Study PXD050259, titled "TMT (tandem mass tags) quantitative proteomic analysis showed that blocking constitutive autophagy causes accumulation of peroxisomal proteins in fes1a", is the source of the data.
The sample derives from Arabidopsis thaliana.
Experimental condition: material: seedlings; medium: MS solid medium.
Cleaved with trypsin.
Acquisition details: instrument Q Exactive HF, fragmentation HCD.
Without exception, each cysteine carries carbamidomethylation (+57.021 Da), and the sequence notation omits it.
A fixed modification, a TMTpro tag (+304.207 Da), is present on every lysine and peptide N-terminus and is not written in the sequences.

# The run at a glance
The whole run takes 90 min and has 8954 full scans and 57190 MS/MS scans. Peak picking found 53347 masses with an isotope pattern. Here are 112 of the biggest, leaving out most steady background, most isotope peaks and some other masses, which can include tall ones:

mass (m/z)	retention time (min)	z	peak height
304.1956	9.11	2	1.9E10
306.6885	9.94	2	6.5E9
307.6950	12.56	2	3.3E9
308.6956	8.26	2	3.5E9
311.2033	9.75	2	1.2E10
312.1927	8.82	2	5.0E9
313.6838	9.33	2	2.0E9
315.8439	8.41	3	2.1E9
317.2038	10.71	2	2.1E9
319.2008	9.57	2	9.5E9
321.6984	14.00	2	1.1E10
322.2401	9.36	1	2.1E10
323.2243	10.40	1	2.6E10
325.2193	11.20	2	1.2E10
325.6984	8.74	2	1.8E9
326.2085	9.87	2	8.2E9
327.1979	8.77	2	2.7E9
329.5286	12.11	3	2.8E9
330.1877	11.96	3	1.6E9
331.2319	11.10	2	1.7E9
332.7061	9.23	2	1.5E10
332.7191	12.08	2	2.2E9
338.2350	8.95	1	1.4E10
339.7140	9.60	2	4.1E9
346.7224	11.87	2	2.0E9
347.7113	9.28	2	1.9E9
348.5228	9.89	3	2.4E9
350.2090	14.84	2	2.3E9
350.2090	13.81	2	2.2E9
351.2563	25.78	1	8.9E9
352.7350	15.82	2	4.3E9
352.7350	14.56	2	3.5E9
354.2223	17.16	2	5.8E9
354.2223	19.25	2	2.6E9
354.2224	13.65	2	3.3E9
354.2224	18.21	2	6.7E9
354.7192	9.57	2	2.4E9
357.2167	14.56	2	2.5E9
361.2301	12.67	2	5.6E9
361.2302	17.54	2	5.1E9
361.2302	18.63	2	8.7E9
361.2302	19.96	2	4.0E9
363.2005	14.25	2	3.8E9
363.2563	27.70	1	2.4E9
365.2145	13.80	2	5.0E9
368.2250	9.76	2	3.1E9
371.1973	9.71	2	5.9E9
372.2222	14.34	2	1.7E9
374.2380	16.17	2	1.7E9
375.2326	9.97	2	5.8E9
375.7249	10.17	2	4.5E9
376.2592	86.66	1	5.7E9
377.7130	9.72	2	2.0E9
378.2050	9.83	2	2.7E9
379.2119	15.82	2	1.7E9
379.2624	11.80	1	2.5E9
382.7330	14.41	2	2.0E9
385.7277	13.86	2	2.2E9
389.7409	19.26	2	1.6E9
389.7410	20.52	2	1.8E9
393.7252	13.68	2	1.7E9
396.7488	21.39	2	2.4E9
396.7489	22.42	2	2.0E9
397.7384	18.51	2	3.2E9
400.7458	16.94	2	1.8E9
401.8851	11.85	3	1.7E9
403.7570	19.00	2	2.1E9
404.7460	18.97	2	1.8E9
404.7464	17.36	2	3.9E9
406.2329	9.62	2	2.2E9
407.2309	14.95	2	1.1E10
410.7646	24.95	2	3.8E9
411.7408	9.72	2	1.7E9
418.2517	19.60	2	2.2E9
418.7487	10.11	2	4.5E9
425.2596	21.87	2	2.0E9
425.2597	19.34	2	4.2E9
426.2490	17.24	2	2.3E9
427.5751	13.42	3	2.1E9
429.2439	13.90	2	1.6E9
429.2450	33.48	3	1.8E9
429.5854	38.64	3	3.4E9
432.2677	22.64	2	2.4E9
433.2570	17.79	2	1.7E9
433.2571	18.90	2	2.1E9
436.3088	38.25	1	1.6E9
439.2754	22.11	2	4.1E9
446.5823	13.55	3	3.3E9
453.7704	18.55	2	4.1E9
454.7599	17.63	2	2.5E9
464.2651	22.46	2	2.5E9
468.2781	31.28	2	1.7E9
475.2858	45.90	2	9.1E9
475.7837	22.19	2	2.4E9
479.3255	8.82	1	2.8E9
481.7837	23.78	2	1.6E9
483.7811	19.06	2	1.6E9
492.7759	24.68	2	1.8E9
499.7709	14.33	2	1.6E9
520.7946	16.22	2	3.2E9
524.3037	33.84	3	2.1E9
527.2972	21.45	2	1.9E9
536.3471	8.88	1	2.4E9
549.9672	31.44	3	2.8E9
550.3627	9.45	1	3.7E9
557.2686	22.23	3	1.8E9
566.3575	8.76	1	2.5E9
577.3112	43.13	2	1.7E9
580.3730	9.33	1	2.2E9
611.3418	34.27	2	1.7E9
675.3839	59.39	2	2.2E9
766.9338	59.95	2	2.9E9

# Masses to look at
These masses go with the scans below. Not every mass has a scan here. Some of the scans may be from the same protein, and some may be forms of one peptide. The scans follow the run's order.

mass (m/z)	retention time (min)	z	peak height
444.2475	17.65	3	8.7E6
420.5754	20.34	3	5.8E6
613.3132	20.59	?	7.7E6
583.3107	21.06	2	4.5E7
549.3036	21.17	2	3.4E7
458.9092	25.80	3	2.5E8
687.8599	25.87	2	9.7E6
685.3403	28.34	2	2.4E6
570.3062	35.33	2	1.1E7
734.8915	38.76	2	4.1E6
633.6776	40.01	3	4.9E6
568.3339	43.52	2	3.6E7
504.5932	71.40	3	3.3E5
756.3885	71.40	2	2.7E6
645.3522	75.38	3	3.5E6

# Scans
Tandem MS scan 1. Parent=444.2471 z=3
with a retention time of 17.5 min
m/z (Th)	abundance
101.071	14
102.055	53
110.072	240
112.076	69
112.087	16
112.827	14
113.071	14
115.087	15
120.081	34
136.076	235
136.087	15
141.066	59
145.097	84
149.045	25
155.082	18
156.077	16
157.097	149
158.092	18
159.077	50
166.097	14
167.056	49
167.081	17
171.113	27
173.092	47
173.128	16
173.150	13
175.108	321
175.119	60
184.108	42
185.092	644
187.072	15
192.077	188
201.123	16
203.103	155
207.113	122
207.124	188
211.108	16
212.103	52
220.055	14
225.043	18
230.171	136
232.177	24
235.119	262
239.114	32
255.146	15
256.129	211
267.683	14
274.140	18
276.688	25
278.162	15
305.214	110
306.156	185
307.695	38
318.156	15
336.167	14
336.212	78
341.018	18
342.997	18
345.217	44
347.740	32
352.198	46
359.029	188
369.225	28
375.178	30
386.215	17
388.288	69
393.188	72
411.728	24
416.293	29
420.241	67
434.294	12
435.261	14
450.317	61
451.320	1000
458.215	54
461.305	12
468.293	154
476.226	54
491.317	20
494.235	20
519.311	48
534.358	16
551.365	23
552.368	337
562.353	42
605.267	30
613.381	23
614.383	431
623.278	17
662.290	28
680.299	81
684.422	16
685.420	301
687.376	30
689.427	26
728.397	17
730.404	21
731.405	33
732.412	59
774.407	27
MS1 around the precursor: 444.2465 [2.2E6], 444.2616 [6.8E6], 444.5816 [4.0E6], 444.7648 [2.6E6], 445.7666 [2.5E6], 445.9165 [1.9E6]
Match: none found

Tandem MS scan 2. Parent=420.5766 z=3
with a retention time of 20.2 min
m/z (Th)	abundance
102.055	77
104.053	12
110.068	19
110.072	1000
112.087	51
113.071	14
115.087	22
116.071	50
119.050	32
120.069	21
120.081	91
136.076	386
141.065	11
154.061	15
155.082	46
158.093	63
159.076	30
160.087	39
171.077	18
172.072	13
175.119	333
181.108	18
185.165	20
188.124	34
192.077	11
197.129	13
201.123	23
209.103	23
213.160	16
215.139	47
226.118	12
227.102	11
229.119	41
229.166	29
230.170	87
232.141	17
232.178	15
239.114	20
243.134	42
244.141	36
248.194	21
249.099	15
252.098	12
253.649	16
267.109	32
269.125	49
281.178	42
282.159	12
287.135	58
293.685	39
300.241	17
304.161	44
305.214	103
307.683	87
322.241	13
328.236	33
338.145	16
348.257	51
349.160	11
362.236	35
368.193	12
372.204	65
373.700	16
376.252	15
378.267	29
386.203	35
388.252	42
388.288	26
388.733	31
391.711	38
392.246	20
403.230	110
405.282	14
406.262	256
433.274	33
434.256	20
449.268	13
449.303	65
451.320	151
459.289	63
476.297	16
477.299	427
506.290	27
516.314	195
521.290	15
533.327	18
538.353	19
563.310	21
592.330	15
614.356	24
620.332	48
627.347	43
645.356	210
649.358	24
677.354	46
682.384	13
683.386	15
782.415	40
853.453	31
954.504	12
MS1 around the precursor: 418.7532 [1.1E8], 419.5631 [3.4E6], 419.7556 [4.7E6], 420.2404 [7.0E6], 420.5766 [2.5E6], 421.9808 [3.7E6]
Match: TAHEIVER as its M+1 isotope 0.99
Matched peaks:
102.055  imm. E
110.072  imm. H
112.087  imm. R-NH3
158.093  y1-NH3
175.119  y1
181.108  internal AH-CO
185.165  internal IV-CO
201.123  internal VE-CO
209.103  internal AH
213.160  internal IV
215.139  internal EI-CO
229.119  internal VE
239.114  internal HE-CO
243.134  internal EI
249.099  internal HE-H2O
267.109  internal HE
287.135  y2-NH3
304.161  y2
305.214  cleaved tag
307.683  b3++
338.145  internal AHE
372.204  b4++
378.267  a1
386.203  y3-NH3
391.711  y6++
403.230  y3
406.262  b1
449.303  a2
459.289  b2-H2O
477.299  b2
516.314  y4
614.356  b3
627.347  y5-H2O
645.356  y5
782.415  y6
853.453  y7

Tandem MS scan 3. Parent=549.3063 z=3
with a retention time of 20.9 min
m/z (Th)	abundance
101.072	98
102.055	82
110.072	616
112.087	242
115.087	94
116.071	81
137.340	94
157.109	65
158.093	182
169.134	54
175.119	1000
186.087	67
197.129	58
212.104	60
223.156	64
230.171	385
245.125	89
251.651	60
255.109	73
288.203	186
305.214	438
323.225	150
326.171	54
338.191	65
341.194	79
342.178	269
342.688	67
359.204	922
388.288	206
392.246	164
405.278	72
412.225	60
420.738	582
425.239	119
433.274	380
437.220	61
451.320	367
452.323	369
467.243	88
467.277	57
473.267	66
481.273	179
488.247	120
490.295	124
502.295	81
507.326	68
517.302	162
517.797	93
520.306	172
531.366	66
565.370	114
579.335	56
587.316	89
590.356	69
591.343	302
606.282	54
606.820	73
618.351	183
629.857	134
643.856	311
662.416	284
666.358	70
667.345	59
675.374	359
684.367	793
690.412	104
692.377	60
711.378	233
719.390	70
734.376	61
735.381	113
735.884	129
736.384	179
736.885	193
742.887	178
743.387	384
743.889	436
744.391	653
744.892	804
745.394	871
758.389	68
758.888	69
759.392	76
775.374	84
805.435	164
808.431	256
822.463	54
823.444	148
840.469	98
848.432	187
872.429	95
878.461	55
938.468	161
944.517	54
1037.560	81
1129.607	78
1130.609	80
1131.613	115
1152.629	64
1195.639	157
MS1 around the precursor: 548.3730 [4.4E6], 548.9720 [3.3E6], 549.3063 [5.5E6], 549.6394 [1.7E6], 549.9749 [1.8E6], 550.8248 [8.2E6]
Match: QSAVDRPVEPSR as its M+1 isotope 0.99
Matched peaks:
101.072  imm. Q
102.055  imm. E
112.087  imm. R-NH3
157.109  y1-H2O
158.093  y1-NH3
175.119  y1
245.125  y2-NH3
305.214  cleaved tag
326.171  internal PVE
341.194  y3-H2O
342.178  y3-NH3
342.688  y6++
359.204  y3
405.278  a1
412.225  y7-NH3++
420.738  y7++
433.274  b1
481.273  b6++
488.247  y4
502.295  b2-H2O
520.306  b2
579.335  b8++
587.316  y5
591.343  b3
606.820  y11++
643.856  b9++
662.416  a4
666.358  y6-H2O
667.345  y6-NH3
684.367  y6
690.412  b4
692.377  b10++
805.435  b5
822.463  y7-H2O
823.444  y7-NH3
840.469  y7
938.468  y8-NH3
944.517  b6-NH3

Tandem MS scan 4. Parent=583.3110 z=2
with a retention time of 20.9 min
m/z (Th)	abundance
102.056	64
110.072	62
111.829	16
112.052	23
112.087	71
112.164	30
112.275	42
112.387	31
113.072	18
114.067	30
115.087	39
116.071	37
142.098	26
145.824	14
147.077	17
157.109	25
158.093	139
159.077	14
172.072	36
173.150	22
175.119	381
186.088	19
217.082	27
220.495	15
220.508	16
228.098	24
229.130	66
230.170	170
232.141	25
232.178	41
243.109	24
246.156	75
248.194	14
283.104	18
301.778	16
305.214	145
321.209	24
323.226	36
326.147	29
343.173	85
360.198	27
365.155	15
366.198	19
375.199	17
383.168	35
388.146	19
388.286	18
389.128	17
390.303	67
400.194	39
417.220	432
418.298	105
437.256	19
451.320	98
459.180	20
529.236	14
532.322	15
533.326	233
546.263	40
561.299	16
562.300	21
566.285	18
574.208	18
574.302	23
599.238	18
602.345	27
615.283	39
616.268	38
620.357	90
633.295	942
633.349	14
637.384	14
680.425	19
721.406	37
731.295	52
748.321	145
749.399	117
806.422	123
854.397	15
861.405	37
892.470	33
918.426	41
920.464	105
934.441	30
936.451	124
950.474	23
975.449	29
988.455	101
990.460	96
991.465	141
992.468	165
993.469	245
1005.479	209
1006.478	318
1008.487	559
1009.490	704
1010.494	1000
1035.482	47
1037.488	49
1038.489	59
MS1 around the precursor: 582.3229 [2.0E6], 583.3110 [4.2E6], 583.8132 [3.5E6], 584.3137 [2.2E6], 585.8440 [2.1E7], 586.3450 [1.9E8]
Match: IDSEGNAR 0.99
Matched peaks:
102.056  imm. E
112.087  imm. R-NH3
157.109  y1-H2O
158.093  y1-NH3
175.119  y1
229.130  y2-NH3
243.109  internal GNA
246.156  y2
305.214  cleaved tag
343.173  y3-NH3
360.198  y3
388.146  internal SEGN
389.128  internal DSEG
390.303  a1
400.194  y4-NH3
417.220  y4
418.298  b1
529.236  y5-NH3
533.326  b2
546.263  y5
574.302  prec-H2O++
602.345  b3-H2O
615.283  y6-H2O
616.268  y6-NH3
620.357  b3
633.295  y6
721.406  a4
731.295  y7-NH3
748.321  y7
749.399  b4
806.422  b5
892.470  a6
920.464  b6

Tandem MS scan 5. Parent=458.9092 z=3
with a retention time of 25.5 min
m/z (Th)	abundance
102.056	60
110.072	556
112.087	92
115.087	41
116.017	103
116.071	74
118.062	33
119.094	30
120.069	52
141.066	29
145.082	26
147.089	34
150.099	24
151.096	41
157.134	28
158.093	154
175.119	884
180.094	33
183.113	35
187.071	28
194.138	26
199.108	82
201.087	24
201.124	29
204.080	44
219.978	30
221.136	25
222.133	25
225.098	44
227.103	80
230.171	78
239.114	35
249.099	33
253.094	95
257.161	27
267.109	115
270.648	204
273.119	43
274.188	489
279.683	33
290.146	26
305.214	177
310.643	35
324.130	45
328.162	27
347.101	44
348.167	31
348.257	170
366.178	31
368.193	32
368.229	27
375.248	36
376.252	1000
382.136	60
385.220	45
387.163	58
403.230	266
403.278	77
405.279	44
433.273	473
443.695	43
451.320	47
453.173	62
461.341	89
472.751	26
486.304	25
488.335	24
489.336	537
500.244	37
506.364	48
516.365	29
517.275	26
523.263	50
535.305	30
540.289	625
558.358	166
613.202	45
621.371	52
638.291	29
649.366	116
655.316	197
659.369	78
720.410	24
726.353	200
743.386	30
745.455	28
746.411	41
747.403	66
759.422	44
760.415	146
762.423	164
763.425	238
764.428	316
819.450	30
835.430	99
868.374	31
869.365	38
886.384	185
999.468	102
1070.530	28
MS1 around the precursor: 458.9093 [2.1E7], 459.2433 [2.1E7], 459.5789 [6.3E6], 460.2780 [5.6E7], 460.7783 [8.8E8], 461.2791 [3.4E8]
Match: ALCADHEVR 0.99
Matched peaks:
102.056  imm. E
110.072  imm. H
112.087  imm. R-NH3
158.093  y1-NH3
175.119  y1
187.071  internal AD
225.098  internal DH-CO
239.114  internal HE-CO
249.099  internal HE-H2O
253.094  internal DH
257.161  y2-NH3
267.109  internal HE
270.648  y4++
274.188  y2
305.214  cleaved tag
324.130  internal ADH
328.162  y5++
347.101  internal CAD
348.167  internal HEV-H2O
348.257  a1
366.178  internal HEV
376.252  b1
382.136  internal DHE
385.220  y3-H2O
403.230  y3
443.695  y7++
453.173  internal ADHE
461.341  a2
489.336  b2
523.263  y4-NH3
540.289  y4
621.371  a3
638.291  y5-NH3
649.366  b3
655.316  y5
720.410  b4
726.353  y6
835.430  b5
868.374  y7-H2O
869.365  y7-NH3
886.384  y7
999.468  y8

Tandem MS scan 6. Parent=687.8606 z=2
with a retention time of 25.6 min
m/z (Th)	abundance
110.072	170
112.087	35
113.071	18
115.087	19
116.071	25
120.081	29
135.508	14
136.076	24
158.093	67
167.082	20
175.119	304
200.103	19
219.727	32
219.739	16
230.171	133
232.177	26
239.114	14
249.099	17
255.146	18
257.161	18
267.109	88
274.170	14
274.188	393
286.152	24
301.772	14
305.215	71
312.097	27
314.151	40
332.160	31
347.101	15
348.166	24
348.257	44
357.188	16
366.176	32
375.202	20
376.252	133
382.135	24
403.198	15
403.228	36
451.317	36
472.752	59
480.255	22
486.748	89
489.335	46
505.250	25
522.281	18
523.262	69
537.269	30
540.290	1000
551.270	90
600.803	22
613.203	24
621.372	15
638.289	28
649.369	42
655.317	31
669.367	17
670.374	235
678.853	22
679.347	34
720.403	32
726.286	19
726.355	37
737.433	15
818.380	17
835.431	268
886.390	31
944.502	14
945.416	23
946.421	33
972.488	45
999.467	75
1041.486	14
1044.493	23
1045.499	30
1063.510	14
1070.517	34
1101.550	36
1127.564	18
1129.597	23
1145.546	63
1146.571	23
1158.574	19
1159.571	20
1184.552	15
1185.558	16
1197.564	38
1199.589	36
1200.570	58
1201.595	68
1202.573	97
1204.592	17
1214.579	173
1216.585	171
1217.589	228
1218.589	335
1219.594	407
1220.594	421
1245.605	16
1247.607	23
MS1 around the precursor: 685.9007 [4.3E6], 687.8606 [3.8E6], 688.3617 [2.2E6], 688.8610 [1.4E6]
Same neutral mass as scan 5, at another charge and at about the same time. Shared peaks include scan 5's y1, y2, y3, y4, y5, y6, y7 and y8.
Match: ALCADHEVR 0.99
Matched peaks:
110.072  imm. H
112.087  imm. R-NH3
158.093  y1-NH3
175.119  y1
239.114  internal HE-CO
249.099  internal HE-H2O
257.161  y2-NH3
267.109  internal HE
274.188  y2
305.215  cleaved tag
347.101  internal CAD
348.166  internal HEV-H2O
348.257  a1
366.176  internal HEV
376.252  b1
382.135  internal DHE
403.228  y3
486.748  b6++
489.335  b2
522.281  y4-H2O
523.262  y4-NH3
540.290  y4
551.270  b7++
600.803  b8++
621.372  a3
638.289  y5-NH3
649.369  b3
655.317  y5
678.853  prec-H2O++
679.347  prec-NH3++
720.403  b4
726.355  y6
835.431  b5
886.390  y7
972.488  b6
999.467  y8

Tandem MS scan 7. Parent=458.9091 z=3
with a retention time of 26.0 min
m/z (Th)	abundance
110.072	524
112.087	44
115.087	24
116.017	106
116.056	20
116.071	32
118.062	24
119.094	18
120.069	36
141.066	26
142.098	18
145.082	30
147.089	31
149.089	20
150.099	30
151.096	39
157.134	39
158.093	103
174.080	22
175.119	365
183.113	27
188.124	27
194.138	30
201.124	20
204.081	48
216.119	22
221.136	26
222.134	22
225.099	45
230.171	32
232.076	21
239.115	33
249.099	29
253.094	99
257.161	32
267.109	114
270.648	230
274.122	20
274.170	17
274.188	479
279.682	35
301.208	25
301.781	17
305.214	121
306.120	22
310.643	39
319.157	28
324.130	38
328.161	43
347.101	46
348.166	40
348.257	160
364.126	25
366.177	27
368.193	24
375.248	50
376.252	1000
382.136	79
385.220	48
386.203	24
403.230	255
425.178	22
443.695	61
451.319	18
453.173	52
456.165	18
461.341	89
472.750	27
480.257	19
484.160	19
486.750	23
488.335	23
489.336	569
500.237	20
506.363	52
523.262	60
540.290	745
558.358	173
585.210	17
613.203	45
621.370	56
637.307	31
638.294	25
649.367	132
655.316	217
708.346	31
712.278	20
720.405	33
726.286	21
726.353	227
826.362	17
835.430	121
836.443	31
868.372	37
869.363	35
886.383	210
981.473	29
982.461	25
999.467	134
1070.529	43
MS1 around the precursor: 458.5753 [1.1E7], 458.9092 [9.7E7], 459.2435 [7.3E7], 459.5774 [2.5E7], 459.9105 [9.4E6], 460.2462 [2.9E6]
Same precursor as scan 5. Shared peaks include that scan's y4, y4++, y5, y5++, y6, y7, y7++ and y8.
Match: ALCADHEVR 0.99
Matched peaks:
110.072  imm. H
112.087  imm. R-NH3
158.093  y1-NH3
175.119  y1
204.081  internal CA-CO
225.099  internal DH-CO
232.076  internal CA
239.115  internal HE-CO
249.099  internal HE-H2O
253.094  internal DH
257.161  y2-NH3
267.109  internal HE
270.648  y4++
274.122  internal LC
274.188  y2
305.214  cleaved tag
319.157  y5-H2O++
324.130  internal ADH
328.161  y5++
347.101  internal CAD
348.166  internal HEV-H2O
348.257  a1
364.126  internal DHE-H2O
366.177  internal HEV
376.252  b1
382.136  internal DHE
385.220  y3-H2O
386.203  y3-NH3
403.230  y3
443.695  y7++
453.173  internal ADHE
461.341  a2
484.160  internal CADH
486.750  b6++
489.336  b2
500.237  y8++
523.262  y4-NH3
540.290  y4
621.370  a3
637.307  y5-H2O
638.294  y5-NH3
649.367  b3
655.316  y5
708.346  y6-H2O
720.405  b4
726.353  y6
835.430  b5
868.372  y7-H2O
869.363  y7-NH3
886.383  y7
999.467  y8

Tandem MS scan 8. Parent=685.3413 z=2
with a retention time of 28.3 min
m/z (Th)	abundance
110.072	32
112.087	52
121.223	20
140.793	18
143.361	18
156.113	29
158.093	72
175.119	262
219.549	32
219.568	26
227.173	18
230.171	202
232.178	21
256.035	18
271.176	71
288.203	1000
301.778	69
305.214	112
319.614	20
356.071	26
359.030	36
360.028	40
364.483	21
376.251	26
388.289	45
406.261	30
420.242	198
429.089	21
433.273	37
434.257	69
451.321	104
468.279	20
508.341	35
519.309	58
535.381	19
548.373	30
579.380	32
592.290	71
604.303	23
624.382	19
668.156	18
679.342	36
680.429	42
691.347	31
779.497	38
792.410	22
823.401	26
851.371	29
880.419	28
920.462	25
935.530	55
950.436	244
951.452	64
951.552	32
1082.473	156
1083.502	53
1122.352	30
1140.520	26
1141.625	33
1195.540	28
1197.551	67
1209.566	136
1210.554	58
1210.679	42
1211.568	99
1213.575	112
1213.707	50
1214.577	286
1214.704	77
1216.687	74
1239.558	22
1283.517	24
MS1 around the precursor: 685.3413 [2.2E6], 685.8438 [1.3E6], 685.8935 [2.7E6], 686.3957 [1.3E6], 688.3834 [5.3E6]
Match: DVCSGGSDLR 0.99
Matched peaks:
112.087  imm. R-NH3
158.093  y1-NH3
175.119  y1
271.176  y2-NH3
288.203  y2
305.214  cleaved tag
420.242  b1
519.309  b2
604.303  y6
679.342  b3
691.347  y7
823.401  b5
851.371  y8
880.419  b6
950.436  y9
1082.473  b8

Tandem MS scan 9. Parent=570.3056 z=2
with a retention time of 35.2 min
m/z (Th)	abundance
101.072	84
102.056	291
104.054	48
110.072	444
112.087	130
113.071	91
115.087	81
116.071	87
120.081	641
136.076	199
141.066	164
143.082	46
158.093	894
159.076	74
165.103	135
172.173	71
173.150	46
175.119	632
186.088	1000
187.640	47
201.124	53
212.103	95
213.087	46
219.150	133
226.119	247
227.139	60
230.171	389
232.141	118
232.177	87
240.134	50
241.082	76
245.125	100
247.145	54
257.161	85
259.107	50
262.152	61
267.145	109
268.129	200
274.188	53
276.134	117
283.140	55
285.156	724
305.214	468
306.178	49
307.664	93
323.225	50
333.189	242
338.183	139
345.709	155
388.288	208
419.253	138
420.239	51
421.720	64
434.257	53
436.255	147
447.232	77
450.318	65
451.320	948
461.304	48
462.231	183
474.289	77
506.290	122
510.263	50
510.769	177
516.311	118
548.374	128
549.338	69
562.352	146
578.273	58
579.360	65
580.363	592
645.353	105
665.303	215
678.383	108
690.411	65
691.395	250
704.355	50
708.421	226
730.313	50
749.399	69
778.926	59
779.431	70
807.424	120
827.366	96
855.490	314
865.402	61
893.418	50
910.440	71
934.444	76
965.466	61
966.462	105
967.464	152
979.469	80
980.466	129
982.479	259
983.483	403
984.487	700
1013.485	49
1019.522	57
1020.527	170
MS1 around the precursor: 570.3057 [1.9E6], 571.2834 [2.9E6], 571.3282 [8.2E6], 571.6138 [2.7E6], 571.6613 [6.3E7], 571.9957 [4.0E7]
Match: MIEEASR 0.90 / MEIEASR 0.05
Matched peaks for the leading candidate:
102.056  imm. E
104.054  imm. M
112.087  imm. R-NH3
158.093  y1-NH3
175.119  y1
245.125  y2-NH3
262.152  y2
305.214  cleaved tag
333.189  y3
436.255  b1
462.231  y4
549.338  b2
678.383  b3
704.355  y6
779.431  a4
807.424  b4

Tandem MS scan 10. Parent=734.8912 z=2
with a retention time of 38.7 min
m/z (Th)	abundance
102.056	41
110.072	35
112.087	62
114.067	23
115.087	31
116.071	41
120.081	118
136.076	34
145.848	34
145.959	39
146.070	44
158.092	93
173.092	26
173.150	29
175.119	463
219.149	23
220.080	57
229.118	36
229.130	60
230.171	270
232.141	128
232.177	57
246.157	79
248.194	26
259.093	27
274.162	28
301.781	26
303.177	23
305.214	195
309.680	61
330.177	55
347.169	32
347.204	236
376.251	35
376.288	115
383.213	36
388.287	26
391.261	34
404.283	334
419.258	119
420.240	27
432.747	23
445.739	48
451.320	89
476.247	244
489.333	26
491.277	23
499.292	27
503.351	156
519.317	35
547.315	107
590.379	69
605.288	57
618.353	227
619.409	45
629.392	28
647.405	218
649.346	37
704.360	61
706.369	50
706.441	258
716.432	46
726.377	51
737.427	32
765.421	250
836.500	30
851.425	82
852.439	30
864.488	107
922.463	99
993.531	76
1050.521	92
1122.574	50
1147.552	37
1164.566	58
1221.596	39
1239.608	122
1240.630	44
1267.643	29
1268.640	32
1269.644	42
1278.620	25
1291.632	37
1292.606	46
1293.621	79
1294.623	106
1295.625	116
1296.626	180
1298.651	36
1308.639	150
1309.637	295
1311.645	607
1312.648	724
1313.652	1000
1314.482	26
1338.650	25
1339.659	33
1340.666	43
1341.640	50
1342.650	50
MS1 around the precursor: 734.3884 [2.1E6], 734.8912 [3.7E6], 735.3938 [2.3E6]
Match: NQAFVEETAR 0.99
Matched peaks:
102.056  imm. E
112.087  imm. R-NH3
120.081  imm. F
158.092  y1-NH3
175.119  y1
229.130  y2-NH3
246.157  y2
305.214  cleaved tag
330.177  y3-NH3
347.169  internal QAF
347.204  y3
391.261  a1
419.258  b1
476.247  y4
519.317  a2
547.315  b2
605.288  y5
618.353  b3
704.360  y6
726.377  prec-NH3++
737.427  a4
765.421  b4
836.500  a5
851.425  y7
864.488  b5
922.463  y8
993.531  b6
1050.521  y9
1122.574  b7

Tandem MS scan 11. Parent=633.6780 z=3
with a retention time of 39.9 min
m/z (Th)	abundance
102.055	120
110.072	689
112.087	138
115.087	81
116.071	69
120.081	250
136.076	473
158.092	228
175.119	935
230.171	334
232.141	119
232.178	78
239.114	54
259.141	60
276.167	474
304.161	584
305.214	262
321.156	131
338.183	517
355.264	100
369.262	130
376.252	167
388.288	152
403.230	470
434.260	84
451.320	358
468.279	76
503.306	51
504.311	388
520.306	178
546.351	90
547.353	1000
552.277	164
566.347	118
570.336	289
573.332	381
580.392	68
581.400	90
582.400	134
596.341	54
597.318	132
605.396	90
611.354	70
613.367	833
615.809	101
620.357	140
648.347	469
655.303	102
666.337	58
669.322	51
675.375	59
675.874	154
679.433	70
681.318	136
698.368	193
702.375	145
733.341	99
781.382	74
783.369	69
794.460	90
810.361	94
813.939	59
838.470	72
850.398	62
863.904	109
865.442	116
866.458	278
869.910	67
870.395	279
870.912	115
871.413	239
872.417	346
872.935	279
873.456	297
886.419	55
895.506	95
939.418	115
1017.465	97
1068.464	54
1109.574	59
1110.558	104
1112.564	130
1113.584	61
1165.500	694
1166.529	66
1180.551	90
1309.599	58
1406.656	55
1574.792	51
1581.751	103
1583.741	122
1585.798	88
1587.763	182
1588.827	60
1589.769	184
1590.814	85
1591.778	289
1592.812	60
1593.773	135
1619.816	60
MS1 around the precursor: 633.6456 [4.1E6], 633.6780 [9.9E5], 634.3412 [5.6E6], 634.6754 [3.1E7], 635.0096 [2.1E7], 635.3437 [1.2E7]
Match: YETPAHTDIDK as its M+1 isotope 0.90
Matched peaks:
102.055  imm. E
110.072  imm. H
136.076  imm. Y
305.214  cleaved tag
451.320  y1
468.279  b1
566.347  y2
597.318  b2
679.433  y3
698.368  b3
794.460  y4
866.458  b5
895.506  y5

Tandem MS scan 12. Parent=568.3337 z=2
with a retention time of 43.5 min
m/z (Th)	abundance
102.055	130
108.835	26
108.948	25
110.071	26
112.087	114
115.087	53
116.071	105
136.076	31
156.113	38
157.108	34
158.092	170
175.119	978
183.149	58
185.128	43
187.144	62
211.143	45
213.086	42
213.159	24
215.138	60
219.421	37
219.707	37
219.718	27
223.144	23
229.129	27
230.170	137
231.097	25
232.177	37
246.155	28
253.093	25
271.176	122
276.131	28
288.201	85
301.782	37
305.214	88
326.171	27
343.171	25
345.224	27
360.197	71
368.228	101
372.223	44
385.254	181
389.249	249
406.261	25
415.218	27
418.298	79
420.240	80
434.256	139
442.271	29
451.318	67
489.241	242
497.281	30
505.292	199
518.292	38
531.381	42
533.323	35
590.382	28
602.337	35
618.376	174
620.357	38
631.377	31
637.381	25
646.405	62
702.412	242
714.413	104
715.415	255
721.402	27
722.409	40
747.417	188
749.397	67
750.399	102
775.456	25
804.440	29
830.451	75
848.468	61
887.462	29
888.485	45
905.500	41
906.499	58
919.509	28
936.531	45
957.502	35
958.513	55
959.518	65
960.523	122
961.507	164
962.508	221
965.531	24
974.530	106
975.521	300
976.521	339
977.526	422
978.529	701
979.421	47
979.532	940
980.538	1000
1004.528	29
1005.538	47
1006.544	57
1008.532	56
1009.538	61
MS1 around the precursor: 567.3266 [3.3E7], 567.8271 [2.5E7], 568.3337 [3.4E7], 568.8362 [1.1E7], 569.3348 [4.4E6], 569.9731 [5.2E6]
Match: EAIETLR 0.99
Matched peaks:
102.055  imm. E
112.087  imm. R-NH3
157.108  y1-H2O
158.092  y1-NH3
175.119  y1
271.176  y2-NH3
288.201  y2
305.214  cleaved tag
372.223  y3-NH3
389.249  y3
406.261  a1
415.218  internal AIET
434.256  b1
505.292  b2
518.292  y4
590.382  a3
618.376  b3
631.377  y5
702.412  y6
747.417  b4
830.451  b5-H2O
848.468  b5

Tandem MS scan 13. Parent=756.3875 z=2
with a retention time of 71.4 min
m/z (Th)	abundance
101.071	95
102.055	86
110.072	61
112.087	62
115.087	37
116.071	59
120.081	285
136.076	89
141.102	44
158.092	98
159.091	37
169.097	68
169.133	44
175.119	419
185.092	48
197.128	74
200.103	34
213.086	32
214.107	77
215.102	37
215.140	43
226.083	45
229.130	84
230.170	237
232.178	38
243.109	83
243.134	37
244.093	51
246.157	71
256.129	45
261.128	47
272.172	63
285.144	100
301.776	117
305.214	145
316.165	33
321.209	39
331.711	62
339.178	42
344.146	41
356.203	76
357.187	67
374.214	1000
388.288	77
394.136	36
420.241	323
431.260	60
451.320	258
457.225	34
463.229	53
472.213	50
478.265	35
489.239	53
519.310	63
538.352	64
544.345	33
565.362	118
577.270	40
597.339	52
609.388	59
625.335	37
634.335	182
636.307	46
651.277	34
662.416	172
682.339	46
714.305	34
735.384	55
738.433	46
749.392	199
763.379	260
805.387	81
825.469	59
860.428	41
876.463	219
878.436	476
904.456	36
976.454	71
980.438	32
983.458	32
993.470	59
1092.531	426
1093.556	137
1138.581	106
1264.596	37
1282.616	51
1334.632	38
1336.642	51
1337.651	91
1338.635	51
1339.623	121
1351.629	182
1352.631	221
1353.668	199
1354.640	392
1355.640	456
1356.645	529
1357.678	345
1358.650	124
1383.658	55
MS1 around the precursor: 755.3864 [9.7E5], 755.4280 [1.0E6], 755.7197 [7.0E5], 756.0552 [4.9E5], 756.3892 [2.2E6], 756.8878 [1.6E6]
Match: DVDELFDQAR 0.99
Matched peaks:
101.071  imm. Q
102.055  imm. E
112.087  imm. R-NH3
120.081  imm. F
158.092  y1-NH3
175.119  y1
200.103  internal QA
215.102  internal VD
215.140  internal EL-CO
229.130  y2-NH3
243.134  internal EL
244.093  internal DQ
246.157  y2
305.214  cleaved tag
344.146  internal VDE
356.203  y3-H2O
357.187  y3-NH3
374.214  y3
420.241  b1
457.225  internal VDEL
472.213  y4-NH3
489.239  y4
519.310  b2
634.335  b3
636.307  y5
735.384  a4
749.392  y6
763.379  b4
860.428  y7-H2O
876.463  b5
878.436  y7
993.470  y8
1092.531  y9
1337.651  b9

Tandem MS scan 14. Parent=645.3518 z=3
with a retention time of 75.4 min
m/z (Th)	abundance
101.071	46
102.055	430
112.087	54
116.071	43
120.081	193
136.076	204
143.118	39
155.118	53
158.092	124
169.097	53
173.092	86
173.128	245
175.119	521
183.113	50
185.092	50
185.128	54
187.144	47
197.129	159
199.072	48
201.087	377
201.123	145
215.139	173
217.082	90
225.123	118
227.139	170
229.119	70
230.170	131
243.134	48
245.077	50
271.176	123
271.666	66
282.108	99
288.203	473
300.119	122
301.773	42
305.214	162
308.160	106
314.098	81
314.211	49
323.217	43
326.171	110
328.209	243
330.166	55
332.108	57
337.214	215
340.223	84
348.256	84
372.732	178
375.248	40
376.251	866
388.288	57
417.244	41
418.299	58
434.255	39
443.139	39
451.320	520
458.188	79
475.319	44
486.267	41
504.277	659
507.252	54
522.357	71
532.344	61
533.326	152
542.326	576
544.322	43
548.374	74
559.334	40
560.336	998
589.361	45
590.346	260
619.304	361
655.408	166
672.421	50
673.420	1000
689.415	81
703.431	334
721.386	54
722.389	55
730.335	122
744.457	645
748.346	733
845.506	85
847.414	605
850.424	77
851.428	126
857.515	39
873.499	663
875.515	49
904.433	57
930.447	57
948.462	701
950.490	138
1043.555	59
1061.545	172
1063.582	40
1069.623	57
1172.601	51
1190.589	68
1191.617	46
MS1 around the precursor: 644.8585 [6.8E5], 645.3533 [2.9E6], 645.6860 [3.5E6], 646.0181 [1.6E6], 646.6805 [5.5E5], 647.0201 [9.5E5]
Match: APSLAELTVEDSELR 0.99
Matched peaks:
102.055  imm. E
112.087  imm. R-NH3
158.092  y1-NH3
173.092  internal AE-CO
173.128  internal SL-CO
175.119  y1
183.113  internal SL-H2O
185.092  internal PS
185.128  internal LA
187.144  internal LT-CO
197.129  internal LT-H2O
199.072  internal SE-H2O
201.087  internal AE
201.123  internal SL
215.139  internal LT
217.082  internal SE
225.123  internal EL-H2O
229.119  internal VE
243.134  internal EL
245.077  internal ED
271.176  y2-NH3
288.203  y2
305.214  cleaved tag
314.098  internal EDS-H2O
330.166  internal TVE
332.108  internal EDS
348.256  a1
376.251  b1
417.244  y3
486.267  y4-H2O
504.277  y4
532.344  a3
542.326  b3-H2O
560.336  b3
619.304  y5
655.408  b4-H2O
673.420  b4
730.335  y6-H2O
744.457  b5
748.346  y6
845.506  a6
847.414  y7
873.499  b6
930.447  y8-H2O
948.462  y8
1061.545  y9
1069.623  b8-H2O
1190.589  y10

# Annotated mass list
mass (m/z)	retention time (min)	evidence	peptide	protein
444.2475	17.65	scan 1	unassigned	-
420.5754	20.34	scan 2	TAHEIVER as its M+1 isotope	CRS1 / YhbY (CRM) domain-containing protein (Q9LS51)
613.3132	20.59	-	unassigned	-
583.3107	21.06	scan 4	IDSEGNAR	RPS12A (or a close relative)
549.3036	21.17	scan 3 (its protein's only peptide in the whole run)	QSAVDRPVEPSR as its M+1 isotope	PUX5 (rests on one peptide)
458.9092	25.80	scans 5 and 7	ALCADHEVR	RPS12A
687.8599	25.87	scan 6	ALCADHEVR	RPS12A
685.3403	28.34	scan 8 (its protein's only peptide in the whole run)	DVCSGGSDLR	Kazal-like domain-containing protein (A0A178V9P3) (rests on one peptide)
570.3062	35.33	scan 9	MIEEASR	CRS1 / YhbY (CRM) domain-containing protein (Q9LS51)
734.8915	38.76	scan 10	NQAFVEETAR	CRS1 / YhbY (CRM) domain-containing protein (Q9LS51)
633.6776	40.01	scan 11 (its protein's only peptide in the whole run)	YETPAHTDIDK as its M+1 isotope	CTPA2 (rests on one peptide)
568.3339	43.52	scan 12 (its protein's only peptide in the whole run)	EAIETLR	CTPA2 (rests on one peptide)
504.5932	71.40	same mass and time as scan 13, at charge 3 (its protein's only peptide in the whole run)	DVDELFDQAR	PUX5 (rests on one peptide)
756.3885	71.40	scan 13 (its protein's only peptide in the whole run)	DVDELFDQAR	PUX5 (rests on one peptide)
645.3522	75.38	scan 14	APSLAELTVEDSELR	CRS1 / YhbY (CRM) domain-containing protein (Q9LS51)

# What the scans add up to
- Scans 2, 9, 10 and 14: 4 peptides of CRS1 / YhbY (CRM) domain-containing protein (EMB1865, Q9LS51). These scans cover residues 235-249, 301-308, 600-606 and 705-714 of its 848 residues.
- Scans 3 and 13: 2 peptides of Plant UBX domain-containing protein 5 (PUX5, Q7Y175). These scans cover residues 178-199 of its 421 residues.
- Scans 4, 5, 6 and 7: 2 peptides of Small ribosomal subunit protein eS12z (RPS12A, Q9S9P1). These scans cover residues 80-88 and 107-114 of its 144 residues. 1 of the peptides could also come from a close relative.
- Scans 11 and 12: 2 peptides of Carboxyl-terminal-processing peptidase 2, chloroplastic (CTPA2, O23614). These scans cover residues 339-345 and 464-474 of its 515 residues.